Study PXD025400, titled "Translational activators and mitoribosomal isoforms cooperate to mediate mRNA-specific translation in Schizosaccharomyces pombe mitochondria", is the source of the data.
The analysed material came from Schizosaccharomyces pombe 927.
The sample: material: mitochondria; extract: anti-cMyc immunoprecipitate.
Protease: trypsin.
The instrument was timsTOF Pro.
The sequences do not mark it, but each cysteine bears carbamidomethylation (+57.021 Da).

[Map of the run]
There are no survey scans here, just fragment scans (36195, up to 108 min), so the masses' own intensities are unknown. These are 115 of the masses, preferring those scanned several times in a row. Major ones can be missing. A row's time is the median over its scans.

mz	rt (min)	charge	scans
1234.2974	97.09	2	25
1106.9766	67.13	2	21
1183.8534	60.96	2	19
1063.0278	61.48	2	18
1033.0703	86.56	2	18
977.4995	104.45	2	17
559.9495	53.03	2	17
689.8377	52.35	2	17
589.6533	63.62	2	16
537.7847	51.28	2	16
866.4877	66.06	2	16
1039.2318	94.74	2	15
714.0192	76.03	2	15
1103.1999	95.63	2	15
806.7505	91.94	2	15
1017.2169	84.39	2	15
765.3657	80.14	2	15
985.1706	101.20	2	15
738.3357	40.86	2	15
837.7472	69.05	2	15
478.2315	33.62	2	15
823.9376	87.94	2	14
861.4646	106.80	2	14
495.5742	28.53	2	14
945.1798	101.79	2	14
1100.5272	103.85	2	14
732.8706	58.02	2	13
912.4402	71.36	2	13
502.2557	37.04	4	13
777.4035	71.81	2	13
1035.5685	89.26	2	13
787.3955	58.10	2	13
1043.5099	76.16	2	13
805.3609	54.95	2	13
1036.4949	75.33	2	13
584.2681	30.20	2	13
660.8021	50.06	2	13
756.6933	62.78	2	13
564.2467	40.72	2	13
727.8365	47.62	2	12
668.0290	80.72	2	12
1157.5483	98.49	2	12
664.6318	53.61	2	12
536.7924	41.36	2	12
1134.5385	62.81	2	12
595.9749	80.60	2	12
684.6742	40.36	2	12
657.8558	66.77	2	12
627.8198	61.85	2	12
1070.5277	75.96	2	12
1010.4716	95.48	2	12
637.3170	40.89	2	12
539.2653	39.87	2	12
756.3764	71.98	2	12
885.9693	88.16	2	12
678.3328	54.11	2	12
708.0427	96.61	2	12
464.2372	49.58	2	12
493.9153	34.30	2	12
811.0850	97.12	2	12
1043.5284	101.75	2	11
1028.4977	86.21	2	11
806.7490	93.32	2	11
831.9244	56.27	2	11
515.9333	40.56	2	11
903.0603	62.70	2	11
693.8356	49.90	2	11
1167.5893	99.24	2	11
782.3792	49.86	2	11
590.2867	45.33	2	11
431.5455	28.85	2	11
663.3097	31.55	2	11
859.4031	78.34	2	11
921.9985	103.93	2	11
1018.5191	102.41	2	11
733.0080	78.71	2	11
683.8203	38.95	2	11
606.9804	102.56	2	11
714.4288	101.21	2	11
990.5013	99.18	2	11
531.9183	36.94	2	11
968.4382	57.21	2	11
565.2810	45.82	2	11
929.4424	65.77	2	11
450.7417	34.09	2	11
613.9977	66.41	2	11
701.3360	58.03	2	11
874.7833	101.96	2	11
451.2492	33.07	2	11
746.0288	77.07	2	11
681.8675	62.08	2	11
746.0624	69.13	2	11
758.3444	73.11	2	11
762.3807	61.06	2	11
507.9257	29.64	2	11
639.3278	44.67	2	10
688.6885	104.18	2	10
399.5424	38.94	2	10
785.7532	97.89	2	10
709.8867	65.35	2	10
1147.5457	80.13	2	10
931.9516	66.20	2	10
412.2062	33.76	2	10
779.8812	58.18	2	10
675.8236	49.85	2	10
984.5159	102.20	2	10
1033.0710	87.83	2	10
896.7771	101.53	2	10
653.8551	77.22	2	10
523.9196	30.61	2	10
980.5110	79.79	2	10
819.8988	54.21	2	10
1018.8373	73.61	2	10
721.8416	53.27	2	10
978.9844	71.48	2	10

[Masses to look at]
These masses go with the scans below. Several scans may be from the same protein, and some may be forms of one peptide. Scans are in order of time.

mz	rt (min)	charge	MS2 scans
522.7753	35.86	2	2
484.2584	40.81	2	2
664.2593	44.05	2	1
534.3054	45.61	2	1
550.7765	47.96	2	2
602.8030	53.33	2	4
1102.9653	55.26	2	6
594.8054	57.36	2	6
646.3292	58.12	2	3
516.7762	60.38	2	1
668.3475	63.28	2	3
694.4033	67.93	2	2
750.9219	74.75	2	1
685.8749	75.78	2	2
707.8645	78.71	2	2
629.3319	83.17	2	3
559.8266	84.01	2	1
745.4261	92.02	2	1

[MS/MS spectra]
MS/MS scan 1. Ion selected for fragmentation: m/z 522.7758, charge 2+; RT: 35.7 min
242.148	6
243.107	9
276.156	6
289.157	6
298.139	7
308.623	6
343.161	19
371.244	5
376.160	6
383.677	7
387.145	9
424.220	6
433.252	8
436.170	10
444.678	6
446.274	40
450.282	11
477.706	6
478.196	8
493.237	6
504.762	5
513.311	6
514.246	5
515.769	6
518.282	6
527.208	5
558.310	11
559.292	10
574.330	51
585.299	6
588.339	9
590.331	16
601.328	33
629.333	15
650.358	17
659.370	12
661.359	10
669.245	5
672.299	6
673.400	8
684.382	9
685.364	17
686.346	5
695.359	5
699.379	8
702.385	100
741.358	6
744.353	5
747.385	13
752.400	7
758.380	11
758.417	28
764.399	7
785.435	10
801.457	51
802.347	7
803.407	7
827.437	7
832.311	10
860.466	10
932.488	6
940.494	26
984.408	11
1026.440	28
Likeliest peptide: NEVQQLSAR - confident, 99%
Fragment ions: 446.274 [y4], 574.330 [y5], 702.385 [y6], 801.457 [y7], 343.161 [b3], 684.382 [y6-H2O], 685.364 [y6-NH3]

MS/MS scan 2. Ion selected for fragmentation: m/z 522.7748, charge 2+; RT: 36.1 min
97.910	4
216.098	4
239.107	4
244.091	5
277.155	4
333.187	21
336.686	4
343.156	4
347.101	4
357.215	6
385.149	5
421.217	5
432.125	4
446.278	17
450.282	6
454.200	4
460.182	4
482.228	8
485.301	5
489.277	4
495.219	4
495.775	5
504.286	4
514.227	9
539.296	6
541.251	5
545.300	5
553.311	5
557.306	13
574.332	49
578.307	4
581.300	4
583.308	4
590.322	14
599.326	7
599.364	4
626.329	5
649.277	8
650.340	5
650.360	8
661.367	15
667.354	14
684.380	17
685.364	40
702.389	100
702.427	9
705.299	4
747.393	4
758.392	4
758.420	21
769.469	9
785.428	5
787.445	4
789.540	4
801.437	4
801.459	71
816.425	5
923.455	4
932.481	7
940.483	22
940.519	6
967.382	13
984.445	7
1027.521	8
The same precursor as scan 1 and at about the same time. Recurring here: that scan's b3, y4, y5, y6 and y7.
Likeliest peptide: NEVQQLSAR - confident, 99%
Fragment ions: 333.187 [y3], 446.278 [y4], 574.332 [y5], 702.389 [y6], 801.459 [y7], 244.091 [b2], 343.156 [b3], 557.306 [y5-NH3], 684.380 [y6-H2O], 685.364 [y6-NH3], 454.200 [b4-NH3], 216.098 [a2]

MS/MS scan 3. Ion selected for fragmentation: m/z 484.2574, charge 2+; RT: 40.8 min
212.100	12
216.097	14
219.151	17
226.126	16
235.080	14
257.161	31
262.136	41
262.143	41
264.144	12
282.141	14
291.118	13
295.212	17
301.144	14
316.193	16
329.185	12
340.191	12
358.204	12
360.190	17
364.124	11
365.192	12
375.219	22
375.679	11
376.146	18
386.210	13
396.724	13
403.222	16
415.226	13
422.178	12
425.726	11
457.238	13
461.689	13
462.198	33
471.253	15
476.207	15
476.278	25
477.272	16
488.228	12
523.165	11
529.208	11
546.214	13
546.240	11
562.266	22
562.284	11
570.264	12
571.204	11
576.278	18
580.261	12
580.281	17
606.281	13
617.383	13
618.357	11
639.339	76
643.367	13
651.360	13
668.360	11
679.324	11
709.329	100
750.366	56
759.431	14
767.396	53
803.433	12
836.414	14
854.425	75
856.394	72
Likeliest peptide: LSQYTLDK - confident, 99%
Fragment ions: 262.143 [y2], 375.219 [y3], 476.278 [y4], 639.339 [y5], 767.396 [y6], 854.425 [y7], 329.185 [b3], 358.204 [y3-NH3], 750.366 [y6-NH3], 836.414 [y7-H2O], 576.278 [b5-NH3]

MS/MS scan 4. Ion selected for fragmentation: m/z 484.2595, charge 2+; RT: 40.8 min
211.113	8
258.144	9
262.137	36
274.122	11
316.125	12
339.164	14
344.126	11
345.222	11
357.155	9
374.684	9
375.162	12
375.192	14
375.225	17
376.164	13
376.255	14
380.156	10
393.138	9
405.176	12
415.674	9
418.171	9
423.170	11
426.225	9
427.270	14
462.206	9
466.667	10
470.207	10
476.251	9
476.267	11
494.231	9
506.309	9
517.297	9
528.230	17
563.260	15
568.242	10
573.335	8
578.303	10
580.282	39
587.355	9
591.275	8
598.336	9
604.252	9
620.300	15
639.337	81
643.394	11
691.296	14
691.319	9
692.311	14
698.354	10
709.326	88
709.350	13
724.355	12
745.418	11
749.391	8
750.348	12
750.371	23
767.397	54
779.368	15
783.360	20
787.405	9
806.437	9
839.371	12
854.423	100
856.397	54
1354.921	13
The same precursor as scan 3 and at about the same time. Shared peaks include that scan's y2, y3, y4, y5, y6 and y7.
Likeliest peptide: LSQYTLDK - confident, 99%
Fragment ions: 262.137 [y2], 375.225 [y3], 476.267 [y4], 639.337 [y5], 767.397 [y6], 854.423 [y7], 749.391 [y6-H2O], 750.371 [y6-NH3], 375.192 [y6-H2O 2+]

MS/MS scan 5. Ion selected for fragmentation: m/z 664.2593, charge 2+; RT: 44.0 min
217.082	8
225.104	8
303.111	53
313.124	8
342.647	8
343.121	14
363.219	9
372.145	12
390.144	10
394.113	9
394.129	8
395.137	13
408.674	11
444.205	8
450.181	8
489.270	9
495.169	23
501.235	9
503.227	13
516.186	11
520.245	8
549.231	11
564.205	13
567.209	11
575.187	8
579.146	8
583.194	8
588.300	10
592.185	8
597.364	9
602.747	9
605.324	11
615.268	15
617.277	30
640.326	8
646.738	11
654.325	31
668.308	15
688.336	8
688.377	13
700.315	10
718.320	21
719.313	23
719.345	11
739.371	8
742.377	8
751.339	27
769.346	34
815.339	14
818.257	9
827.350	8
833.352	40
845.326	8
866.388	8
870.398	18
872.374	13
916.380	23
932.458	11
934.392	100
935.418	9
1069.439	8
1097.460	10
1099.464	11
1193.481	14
Likeliest peptide: DDYTDTNLSHM[+15.9949] - confident, 99%
Fragment ions: 303.111 [y2], 390.144 [y3], 503.227 [y4], 617.277 [y5], 718.320 [y6], 833.352 [y7], 934.392 [y8], 1097.460 [y9], 549.231 [y9 2+], 394.129 [b3], 495.169 [b4], 700.315 [y6-H2O], 769.346 [y7-CH4SO], 815.339 [y7-H2O], 870.398 [y8-CH4SO], 916.380 [y8-H2O], 592.185 [b5-H2O], 444.205 [internal DTNL]

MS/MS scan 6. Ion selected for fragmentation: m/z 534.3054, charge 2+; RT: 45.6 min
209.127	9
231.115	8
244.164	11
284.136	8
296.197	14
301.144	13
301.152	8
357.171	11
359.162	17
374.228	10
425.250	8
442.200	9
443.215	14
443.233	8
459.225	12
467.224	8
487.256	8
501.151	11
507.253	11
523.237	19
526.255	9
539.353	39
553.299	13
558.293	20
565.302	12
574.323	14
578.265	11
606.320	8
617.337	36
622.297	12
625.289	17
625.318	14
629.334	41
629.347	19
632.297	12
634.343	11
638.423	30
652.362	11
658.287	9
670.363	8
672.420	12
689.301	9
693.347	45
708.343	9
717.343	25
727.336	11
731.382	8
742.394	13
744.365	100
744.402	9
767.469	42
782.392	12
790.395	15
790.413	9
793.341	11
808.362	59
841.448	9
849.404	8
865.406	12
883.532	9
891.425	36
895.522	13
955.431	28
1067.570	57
Likeliest peptide: ATQEVPVVPK - probable, 90%
Fragment ions: 244.164 [y2], 539.353 [y5], 638.423 [y6], 767.469 [y7], 895.522 [y8], 301.152 [b3], 708.343 [b7-NH3]

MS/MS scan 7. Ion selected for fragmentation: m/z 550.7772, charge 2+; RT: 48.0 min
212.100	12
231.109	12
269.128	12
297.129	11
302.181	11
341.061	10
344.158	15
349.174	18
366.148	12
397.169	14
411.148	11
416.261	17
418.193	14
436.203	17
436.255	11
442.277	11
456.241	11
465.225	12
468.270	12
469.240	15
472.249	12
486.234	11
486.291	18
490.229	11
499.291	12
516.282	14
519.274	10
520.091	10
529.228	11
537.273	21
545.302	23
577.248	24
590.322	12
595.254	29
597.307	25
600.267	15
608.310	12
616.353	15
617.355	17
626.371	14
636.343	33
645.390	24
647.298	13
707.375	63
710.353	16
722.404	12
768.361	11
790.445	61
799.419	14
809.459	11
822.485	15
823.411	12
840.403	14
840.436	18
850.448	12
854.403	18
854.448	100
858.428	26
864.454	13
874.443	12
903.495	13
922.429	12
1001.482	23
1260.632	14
Likeliest peptide: VM[+15.9949]FAM[+15.9949]TQIK - confident, 98%
Fragment ions: 636.343 [y5], 707.375 [y6], 854.448 [y7], 1001.482 [y8], 465.225 [b4], 790.445 [y7-CH4SO], 366.148 [internal M[+15.9949]FA]

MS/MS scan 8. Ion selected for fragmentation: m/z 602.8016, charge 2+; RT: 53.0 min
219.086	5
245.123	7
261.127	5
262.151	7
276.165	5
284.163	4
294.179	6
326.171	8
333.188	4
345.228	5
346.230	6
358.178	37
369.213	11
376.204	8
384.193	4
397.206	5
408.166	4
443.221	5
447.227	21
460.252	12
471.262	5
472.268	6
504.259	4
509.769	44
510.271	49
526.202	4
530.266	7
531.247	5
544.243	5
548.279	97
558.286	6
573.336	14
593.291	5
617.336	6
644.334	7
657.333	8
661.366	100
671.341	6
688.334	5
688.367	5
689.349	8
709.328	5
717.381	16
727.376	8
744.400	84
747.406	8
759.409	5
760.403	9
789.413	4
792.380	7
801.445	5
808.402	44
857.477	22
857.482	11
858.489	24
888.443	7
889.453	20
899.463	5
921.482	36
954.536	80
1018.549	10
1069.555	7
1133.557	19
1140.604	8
Likeliest peptide: ADPLM[+15.9949]ITNASR - confident, 99%
Fragment ions: 262.151 [y2], 333.188 [y3], 447.227 [y4], 548.279 [y5], 661.366 [y6], 808.402 [y7], 921.482 [y8], 1018.549 [y9], 509.769 [y9 2+], 1133.557 [y10], 397.206 [b4], 544.243 [b5], 657.333 [b6], 245.123 [y2-NH3], 530.266 [y5-H2O], 531.247 [y5-NH3], 644.334 [y6-NH3], 744.400 [y7-CH4SO], 857.482 [y8-CH4SO], 954.536 [y9-CH4SO], 558.286 [y10-H2O 2+], 369.213 [a4], 261.127 [internal LM[+15.9949]], 326.171 [internal DPL], 358.178 [internal PLM[+15.9949]], 471.262 [internal PLM[+15.9949]I], 510.271 [y9 2+ iso1]

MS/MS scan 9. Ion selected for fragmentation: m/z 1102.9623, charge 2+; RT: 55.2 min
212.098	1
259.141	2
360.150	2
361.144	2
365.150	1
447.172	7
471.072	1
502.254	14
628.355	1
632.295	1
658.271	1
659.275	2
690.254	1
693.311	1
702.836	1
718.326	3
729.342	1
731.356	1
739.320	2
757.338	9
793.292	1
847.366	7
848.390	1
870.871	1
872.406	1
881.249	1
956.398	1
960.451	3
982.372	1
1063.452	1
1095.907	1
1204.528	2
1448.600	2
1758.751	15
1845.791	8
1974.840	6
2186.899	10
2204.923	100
Likeliest peptide: TEESPNVDEDELESEPEEK - confident, 99%
Fragment ions: 502.254 [y4], 718.326 [y6], 847.366 [y7], 960.451 [y8], 1204.528 [y10], 1448.600 [y12], 1758.751 [y15], 1845.791 [y16], 1974.840 [y17], 447.172 [b4], 658.271 [b6], 757.338 [b7], 870.871 [y15-H2O 2+], 739.320 [b7-H2O], 729.342 [a7], 2204.923 [prec]

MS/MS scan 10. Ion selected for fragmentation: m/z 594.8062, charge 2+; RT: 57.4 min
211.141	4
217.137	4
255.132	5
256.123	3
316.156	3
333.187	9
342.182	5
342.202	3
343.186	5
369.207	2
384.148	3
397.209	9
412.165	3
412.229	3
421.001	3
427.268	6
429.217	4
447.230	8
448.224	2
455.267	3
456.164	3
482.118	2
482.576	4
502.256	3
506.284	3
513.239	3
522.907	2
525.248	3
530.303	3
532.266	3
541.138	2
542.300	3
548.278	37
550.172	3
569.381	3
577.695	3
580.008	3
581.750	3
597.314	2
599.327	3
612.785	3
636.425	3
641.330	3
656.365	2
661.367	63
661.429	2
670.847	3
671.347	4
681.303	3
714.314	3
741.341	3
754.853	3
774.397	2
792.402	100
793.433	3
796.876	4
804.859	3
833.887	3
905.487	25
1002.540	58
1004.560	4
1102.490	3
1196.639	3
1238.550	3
Relative to scan 8, this peptide measures about 15.99 Da lighter. Recurring here: that scan's b4, y3, y4, y5 and y6. Shifted by that mass: scan 8's b6 to 641.330, y7 to 792.402, y8 to 905.487, y9 to 1002.540.
Likeliest peptide: ADPLMITNASR - confident, 99%
Fragment ions: 333.187 [y3], 447.230 [y4], 548.278 [y5], 661.367 [y6], 792.402 [y7], 905.487 [y8], 1002.540 [y9], 397.209 [b4], 641.330 [b6], 429.217 [y4-H2O], 774.397 [y7-H2O], 342.182 [internal PLM], 455.267 [internal PLMI]

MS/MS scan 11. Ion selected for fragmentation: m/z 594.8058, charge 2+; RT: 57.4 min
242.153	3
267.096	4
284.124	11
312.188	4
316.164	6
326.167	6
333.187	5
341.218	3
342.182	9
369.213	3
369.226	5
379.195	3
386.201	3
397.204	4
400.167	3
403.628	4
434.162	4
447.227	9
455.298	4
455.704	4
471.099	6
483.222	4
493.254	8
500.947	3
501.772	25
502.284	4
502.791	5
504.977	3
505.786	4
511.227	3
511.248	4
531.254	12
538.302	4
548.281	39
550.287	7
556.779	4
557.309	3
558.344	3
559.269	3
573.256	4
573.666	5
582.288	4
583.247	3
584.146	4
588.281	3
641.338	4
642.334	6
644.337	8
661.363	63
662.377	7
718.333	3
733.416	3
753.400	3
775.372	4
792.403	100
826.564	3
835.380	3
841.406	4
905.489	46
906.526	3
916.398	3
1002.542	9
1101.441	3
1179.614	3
The same precursor as scan 10 and at about the same time. Shared peaks include that scan's b6, y3, y4, y5, y6, y7, y8 and y9.
Likeliest peptide: ADPLMITNASR - confident, 99%
Fragment ions: 333.187 [y3], 447.227 [y4], 548.281 [y5], 661.363 [y6], 792.403 [y7], 905.489 [y8], 1002.542 [y9], 501.772 [y9 2+], 284.124 [b3], 397.204 [b4], 641.338 [b6], 316.164 [y3-NH3], 531.254 [y5-NH3], 644.337 [y6-NH3], 775.372 [y7-NH3], 493.254 [y9-NH3 2+], 550.287 [y10-H2O 2+], 379.195 [b4-H2O], 369.213 [a4], 342.182 [internal PLM]

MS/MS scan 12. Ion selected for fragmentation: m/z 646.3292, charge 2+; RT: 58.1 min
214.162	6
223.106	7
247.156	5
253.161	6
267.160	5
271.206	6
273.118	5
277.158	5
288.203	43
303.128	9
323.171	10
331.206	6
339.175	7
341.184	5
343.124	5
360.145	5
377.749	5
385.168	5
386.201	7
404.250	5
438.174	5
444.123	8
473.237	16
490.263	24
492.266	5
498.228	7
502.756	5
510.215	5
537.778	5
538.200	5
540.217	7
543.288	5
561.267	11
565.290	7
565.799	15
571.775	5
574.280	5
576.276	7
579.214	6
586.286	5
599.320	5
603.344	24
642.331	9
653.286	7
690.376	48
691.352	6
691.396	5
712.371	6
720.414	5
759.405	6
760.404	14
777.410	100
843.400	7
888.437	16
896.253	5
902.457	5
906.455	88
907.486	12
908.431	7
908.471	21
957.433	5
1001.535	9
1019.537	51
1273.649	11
Likeliest peptide: GSQIESSISDLR - confident, 99%
Fragment ions: 288.203 [y2], 490.263 [y4], 603.344 [y5], 690.376 [y6], 777.410 [y7], 906.455 [y8], 1019.537 [y9], 273.118 [b3], 386.201 [b4], 473.237 [y4-NH3], 759.405 [y7-H2O], 888.437 [y8-H2O], 1001.535 [y9-H2O], 565.290 [y10-H2O 2+]

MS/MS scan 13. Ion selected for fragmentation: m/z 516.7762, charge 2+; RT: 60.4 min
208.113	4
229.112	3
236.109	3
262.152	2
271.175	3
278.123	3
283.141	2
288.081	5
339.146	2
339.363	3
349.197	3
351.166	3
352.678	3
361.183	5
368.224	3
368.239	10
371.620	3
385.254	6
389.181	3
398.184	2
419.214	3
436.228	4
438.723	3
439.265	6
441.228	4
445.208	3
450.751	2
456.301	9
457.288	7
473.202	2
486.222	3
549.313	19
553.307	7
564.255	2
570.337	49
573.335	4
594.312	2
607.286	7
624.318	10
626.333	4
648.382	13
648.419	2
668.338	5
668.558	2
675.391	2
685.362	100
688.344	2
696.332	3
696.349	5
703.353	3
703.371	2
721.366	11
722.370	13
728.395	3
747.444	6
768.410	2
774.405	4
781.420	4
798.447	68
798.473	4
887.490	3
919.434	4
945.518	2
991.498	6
Likeliest peptide: SFIDNAPLR - confident, 99%
Fragment ions: 385.254 [y3], 456.301 [y4], 570.337 [y5], 685.362 [y6], 798.447 [y7], 945.518 [y8], 271.175 [y2-NH3], 368.224 [y3-NH3], 439.265 [y4-NH3], 553.307 [y5-NH3], 668.338 [y6-NH3], 781.420 [y7-NH3], 445.208 [b4-H2O], 283.141 [internal NAP]

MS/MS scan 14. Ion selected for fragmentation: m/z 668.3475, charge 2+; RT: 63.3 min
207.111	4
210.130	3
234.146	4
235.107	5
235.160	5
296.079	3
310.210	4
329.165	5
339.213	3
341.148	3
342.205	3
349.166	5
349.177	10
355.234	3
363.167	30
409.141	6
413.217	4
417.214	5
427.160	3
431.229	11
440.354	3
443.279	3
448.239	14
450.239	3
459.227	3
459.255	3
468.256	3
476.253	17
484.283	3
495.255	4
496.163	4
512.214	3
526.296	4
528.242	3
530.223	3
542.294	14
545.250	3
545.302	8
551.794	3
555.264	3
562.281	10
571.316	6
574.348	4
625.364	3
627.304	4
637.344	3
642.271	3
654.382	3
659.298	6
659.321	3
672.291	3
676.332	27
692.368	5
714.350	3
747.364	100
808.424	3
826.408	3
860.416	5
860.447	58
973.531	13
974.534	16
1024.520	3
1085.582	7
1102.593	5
Likeliest peptide: SFQLLANNVDSK - confident, 99%
Fragment ions: 234.146 [y2], 349.177 [y3], 448.239 [y4], 562.281 [y5], 676.332 [y6], 747.364 [y7], 860.447 [y8], 973.531 [y9], 235.107 [b2], 363.167 [b3], 476.253 [b4], 545.250 [y5-NH3], 659.298 [y6-NH3], 542.294 [y10-H2O 2+], 459.227 [b4-NH3], 571.316 [b5-H2O], 207.111 [a2], 355.234 [internal QLL], 413.217 [internal LANN]

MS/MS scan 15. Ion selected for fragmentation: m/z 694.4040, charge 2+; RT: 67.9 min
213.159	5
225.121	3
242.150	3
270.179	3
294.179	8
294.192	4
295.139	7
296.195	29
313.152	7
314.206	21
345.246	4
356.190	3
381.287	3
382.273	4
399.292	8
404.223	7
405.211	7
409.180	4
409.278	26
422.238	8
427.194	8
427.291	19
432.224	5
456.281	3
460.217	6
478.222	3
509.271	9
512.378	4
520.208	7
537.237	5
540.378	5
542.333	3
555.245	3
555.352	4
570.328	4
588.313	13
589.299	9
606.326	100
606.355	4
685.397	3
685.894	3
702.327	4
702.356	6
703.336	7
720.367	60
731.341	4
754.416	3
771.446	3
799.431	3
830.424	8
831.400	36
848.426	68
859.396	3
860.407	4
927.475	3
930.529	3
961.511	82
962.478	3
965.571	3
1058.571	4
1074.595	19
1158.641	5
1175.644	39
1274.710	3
Likeliest peptide: IVTIIQNPSQFK - confident, 99%
Fragment ions: 294.179 [y2], 422.238 [y3], 509.271 [y4], 606.326 [y5], 720.367 [y6], 848.426 [y7], 961.511 [y8], 1074.595 [y9], 1175.644 [y10], 1274.710 [y11], 213.159 [b2], 314.206 [b3], 427.291 [b4], 540.378 [b5], 405.211 [y3-NH3], 589.299 [y5-NH3], 702.356 [y6-H2O], 703.336 [y6-NH3], 830.424 [y7-H2O], 831.400 [y7-NH3], 296.195 [b3-H2O], 409.278 [b4-H2O], 512.378 [a5], 685.397 [prec-H2O 2+], 685.894 [prec-NH3 2+], 242.150 [internal IQ], 295.139 [internal PSQ-H2O], 313.152 [internal PSQ], 356.190 [internal IQN], 427.194 [internal QNPS], 456.281 [internal TIIQ], 460.217 [internal PSQF]

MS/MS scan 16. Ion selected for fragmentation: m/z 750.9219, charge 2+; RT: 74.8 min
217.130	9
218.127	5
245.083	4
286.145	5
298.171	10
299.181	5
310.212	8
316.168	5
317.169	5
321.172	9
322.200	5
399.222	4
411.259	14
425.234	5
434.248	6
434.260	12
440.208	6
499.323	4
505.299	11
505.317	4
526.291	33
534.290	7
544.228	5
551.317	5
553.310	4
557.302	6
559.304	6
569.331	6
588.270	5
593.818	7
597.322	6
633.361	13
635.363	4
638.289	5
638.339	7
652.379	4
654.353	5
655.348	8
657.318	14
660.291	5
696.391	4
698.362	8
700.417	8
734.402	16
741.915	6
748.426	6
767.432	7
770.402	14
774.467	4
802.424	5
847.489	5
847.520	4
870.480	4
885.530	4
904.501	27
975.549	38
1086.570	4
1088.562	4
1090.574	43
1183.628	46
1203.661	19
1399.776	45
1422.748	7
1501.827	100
Likeliest peptide: TPVLDAGITQALSSK - confident, 99%
Fragment ions: 321.172 [y3], 434.260 [y4], 505.299 [y5], 633.361 [y6], 734.402 [y7], 847.489 [y8], 904.501 [y9], 975.549 [y10], 1090.574 [y11], 1203.661 [y12], 1399.776 [y14], 298.171 [b3], 411.259 [b4], 526.291 [b5], 597.322 [b6], 654.353 [b7], 767.432 [b8], 593.818 [y12-NH3 2+], 569.331 [a6], 741.915 [prec-H2O 2+], 310.212 [internal PVL], 399.222 [internal VLDA]

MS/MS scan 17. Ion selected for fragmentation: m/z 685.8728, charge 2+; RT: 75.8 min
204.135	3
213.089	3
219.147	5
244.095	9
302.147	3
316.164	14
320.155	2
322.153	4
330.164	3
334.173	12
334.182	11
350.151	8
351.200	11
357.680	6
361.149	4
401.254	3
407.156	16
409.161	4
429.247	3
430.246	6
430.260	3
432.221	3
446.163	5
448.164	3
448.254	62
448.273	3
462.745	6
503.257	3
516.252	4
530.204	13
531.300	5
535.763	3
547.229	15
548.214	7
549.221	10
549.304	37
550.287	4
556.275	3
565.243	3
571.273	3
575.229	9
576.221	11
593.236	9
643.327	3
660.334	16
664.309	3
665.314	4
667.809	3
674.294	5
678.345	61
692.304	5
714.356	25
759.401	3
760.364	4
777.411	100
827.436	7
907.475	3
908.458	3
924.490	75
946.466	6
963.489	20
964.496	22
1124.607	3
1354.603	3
Likeliest peptide: VFSIPLPNAEQR - confident, 99%
Fragment ions: 432.221 [y3], 503.257 [y4], 714.356 [y6], 357.680 [y6 2+], 827.436 [y7], 924.490 [y8], 462.745 [y8 2+], 1124.607 [y10], 334.173 [b3], 316.164 [b3-H2O], 429.247 [b4-H2O], 219.147 [a2]
Apparently also in the isolation window: ENYWVETPFGK (2+, m/z 685.32): 204.135 [y2], 244.095 [b2], 407.156 [b3], 448.254 [y4], 549.304 [y5], 593.236 [b4], 678.345 [y6], 692.304 [b5], 777.411 [y7], 963.489 [y8]

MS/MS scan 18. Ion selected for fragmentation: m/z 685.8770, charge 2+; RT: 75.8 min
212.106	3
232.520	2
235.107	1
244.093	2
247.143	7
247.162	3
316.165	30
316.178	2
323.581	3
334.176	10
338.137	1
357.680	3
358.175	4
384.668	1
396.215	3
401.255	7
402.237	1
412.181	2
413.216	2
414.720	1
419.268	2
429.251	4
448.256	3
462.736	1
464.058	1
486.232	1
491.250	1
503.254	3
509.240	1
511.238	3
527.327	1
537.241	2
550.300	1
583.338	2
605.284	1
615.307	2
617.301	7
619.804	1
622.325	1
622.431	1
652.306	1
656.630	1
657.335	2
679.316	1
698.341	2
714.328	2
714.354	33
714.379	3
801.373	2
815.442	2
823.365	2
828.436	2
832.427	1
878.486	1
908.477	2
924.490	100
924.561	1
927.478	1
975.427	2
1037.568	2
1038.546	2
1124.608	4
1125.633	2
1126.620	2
The same precursor as scan 17 and at about the same time. Shared peaks include that scan's b3, y4, y6, y6 2+, y8 and y10.
Likeliest peptide: VFSIPLPNAEQR - confident, 99%
Fragment ions: 503.254 [y4], 617.301 [y5], 714.354 [y6], 357.680 [y6 2+], 924.490 [y8], 1037.568 [y9], 1124.608 [y10], 247.143 [b2], 334.176 [b3], 486.232 [y4-NH3], 316.165 [b3-H2O], 429.251 [b4-H2O], 235.107 [internal FS], 412.181 [internal PNAE]

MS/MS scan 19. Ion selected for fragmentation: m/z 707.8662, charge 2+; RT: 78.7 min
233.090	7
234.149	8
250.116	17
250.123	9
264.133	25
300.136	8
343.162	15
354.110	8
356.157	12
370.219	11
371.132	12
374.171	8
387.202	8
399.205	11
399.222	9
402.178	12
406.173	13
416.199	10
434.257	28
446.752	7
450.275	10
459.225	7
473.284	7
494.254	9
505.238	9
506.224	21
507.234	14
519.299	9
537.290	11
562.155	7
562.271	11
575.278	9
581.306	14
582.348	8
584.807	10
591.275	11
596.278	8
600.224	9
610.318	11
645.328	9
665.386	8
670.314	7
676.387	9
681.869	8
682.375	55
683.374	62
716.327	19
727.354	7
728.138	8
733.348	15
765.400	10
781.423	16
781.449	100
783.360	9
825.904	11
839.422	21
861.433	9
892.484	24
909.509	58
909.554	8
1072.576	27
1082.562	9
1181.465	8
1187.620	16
Likeliest peptide: DLNYQVFTSISK - confident, 99%
Fragment ions: 234.149 [y2], 434.257 [y4], 682.375 [y6], 781.449 [y7], 909.509 [y8], 1072.576 [y9], 343.162 [b3], 506.224 [b4], 733.348 [b6], 892.484 [y8-NH3], 584.807 [y10-H2O 2+], 716.327 [b6-NH3], 406.173 [internal NYQ], 505.238 [internal NYQV]

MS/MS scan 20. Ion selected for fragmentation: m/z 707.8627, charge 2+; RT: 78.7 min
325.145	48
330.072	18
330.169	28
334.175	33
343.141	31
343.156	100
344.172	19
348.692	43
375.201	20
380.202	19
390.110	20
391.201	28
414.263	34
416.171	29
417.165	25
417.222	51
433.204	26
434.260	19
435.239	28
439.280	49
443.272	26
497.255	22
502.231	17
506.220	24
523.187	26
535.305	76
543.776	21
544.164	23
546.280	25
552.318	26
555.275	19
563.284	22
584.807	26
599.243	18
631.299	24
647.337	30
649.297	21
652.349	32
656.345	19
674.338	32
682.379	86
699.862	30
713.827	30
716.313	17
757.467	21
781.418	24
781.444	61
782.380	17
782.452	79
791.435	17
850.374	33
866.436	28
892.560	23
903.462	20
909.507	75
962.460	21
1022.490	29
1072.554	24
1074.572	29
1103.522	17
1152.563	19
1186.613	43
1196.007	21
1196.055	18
Same precursor as scan 19 and at about the same time. Shared peaks include that scan's b3, b4, y4, y6, y7, y8 and y9.
Likeliest peptide: DLNYQVFTSISK - confident, 99%
Fragment ions: 434.260 [y4], 535.305 [y5], 682.379 [y6], 781.444 [y7], 909.507 [y8], 1072.554 [y9], 1186.613 [y10], 343.156 [b3], 506.220 [b4], 584.807 [y10-H2O 2+], 325.145 [b3-H2O], 716.313 [b6-NH3], 375.201 [internal QVF]

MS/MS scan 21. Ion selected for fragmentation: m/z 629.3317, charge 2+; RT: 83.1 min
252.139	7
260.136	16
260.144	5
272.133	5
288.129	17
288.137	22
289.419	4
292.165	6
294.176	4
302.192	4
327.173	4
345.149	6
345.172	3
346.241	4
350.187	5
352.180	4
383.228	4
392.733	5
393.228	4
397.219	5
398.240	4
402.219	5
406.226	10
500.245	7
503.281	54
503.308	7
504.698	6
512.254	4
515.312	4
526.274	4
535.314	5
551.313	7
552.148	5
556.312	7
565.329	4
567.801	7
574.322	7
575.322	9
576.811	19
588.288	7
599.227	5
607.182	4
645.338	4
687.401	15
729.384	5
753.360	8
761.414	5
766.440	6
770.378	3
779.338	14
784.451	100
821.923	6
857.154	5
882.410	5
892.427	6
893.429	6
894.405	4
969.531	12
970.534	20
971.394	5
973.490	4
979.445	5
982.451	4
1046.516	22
Likeliest peptide: TWWPLAPTASK - confident, 99%
Fragment ions: 406.226 [y4], 503.281 [y5], 574.322 [y6], 687.401 [y7], 784.451 [y8], 392.733 [y8 2+], 970.534 [y9], 288.137 [b2], 556.312 [y6-H2O], 766.440 [y8-H2O], 260.136 [a2], 383.228 [internal LAPT], 397.219 [internal WPL]

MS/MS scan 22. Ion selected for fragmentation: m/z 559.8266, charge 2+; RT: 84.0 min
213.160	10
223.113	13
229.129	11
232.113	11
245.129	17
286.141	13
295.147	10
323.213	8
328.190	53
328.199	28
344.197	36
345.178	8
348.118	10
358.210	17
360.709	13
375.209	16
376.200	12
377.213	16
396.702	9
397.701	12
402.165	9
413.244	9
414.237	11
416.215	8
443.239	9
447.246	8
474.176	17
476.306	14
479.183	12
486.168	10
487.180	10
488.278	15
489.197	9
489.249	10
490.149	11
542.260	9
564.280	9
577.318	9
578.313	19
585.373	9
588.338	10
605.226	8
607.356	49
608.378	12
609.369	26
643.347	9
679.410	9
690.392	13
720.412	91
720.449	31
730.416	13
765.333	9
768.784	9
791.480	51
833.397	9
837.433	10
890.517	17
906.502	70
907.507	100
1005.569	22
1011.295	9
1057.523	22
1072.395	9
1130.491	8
Likeliest peptide: LVDALFTLAR - probable, 90%
Fragment ions: 607.356 [y5], 720.449 [y6], 791.480 [y7], 906.502 [y8], 1005.569 [y9], 213.160 [b2], 328.190 [b3], 229.129 [y2-NH3], 286.141 [internal VDA]

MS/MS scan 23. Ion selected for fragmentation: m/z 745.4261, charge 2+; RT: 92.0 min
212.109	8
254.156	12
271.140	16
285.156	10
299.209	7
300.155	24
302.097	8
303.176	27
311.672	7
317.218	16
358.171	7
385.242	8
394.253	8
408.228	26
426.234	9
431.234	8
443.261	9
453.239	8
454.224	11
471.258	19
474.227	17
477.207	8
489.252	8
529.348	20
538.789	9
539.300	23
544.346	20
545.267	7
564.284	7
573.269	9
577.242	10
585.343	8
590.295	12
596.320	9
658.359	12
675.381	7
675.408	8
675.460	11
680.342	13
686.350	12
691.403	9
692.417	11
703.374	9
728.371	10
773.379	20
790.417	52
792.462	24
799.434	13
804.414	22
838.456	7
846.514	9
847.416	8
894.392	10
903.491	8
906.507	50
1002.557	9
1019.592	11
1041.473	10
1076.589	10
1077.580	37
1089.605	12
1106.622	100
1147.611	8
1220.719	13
Likeliest peptide: GNVLSLNTFNILGK - confident, 99%
Fragment ions: 317.218 [y3], 544.346 [y5], 792.462 [y7], 906.507 [y8], 1019.592 [y9], 1106.622 [y10], 271.140 [b3], 471.258 [b5], 799.434 [b8], 299.209 [y3-H2O], 1002.557 [y9-NH3], 1089.605 [y10-NH3], 454.224 [b5-NH3], 443.261 [a5], 477.207 [internal NTFN]

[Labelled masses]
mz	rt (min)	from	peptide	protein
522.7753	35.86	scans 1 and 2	NEVQQLSAR	pi071
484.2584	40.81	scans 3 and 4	LSQYTLDK	SPAC1834.10c
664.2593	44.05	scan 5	DDYTDTNLSHM[+15.9949]	pi071
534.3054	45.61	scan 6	ATQEVPVVPK	mip1
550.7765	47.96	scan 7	VM[+15.9949]FAM[+15.9949]TQIK	rps1801
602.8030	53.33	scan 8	ADPLM[+15.9949]ITNASR	SPBC725.10
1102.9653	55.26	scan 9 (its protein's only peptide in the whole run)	TEESPNVDEDELESEPEEK	SPAC19D5.02c (rests on one peptide)
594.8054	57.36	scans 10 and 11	ADPLMITNASR	SPBC725.10
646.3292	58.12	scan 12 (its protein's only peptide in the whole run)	GSQIESSISDLR	npp106 (rests on one peptide)
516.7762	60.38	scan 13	SFIDNAPLR	mip1
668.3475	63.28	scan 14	SFQLLANNVDSK	rps1801
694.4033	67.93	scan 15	IVTIIQNPSQFK	rps1801
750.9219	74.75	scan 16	TPVLDAGITQALSSK	mip1
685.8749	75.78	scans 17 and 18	VFSIPLPNAEQR	SPCC24B10.10c
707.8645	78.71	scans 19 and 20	DLNYQVFTSISK	SPBC725.10
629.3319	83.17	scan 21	TWWPLAPTASK	SPBC725.10
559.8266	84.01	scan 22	LVDALFTLAR	SPCC24B10.10c
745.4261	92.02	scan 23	GNVLSLNTFNILGK	SPAC1834.10c

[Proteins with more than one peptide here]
- Scans 1, 2 and 5: 2 peptides of Uncharacterized protein C27B12.07 (pi071, O42997). These scans cover residues 197-205 and 280-290 of its 290 residues.
- Scans 3, 4 and 23: 2 peptides of Uncharacterized protein C1834.10c (SPAC1834.10c, Q9P7Q5). These scans cover residues 101-114 and 117-124 of its 178 residues.
- Scans 6, 13 and 16: 3 peptides of DNA polymerase gamma (mip1, Q12704). These scans cover residues 35-43, 459-468 and 824-838 of its 1018 residues.
- Scans 7, 14 and 15: 3 peptides of Small ribosomal subunit protein uS13A (rps1801, P0CT66). These scans cover residues 26-34, 67-78 and 95-106 of its 152 residues.
- Scans 8, 10, 11, 19, 20 and 21: 3 peptides of Translocator protein homolog (SPBC725.10, O94327). These scans cover residues 2-13, 75-85 and 131-141 of its 164 residues.
- Scans 17, 18 and 22: 2 peptides of Uncharacterized AAA domain-containing protein C24B10.10c (SPCC24B10.10c, Q9P7J5). These scans cover residues 172-181 and 252-263 of its 355 residues.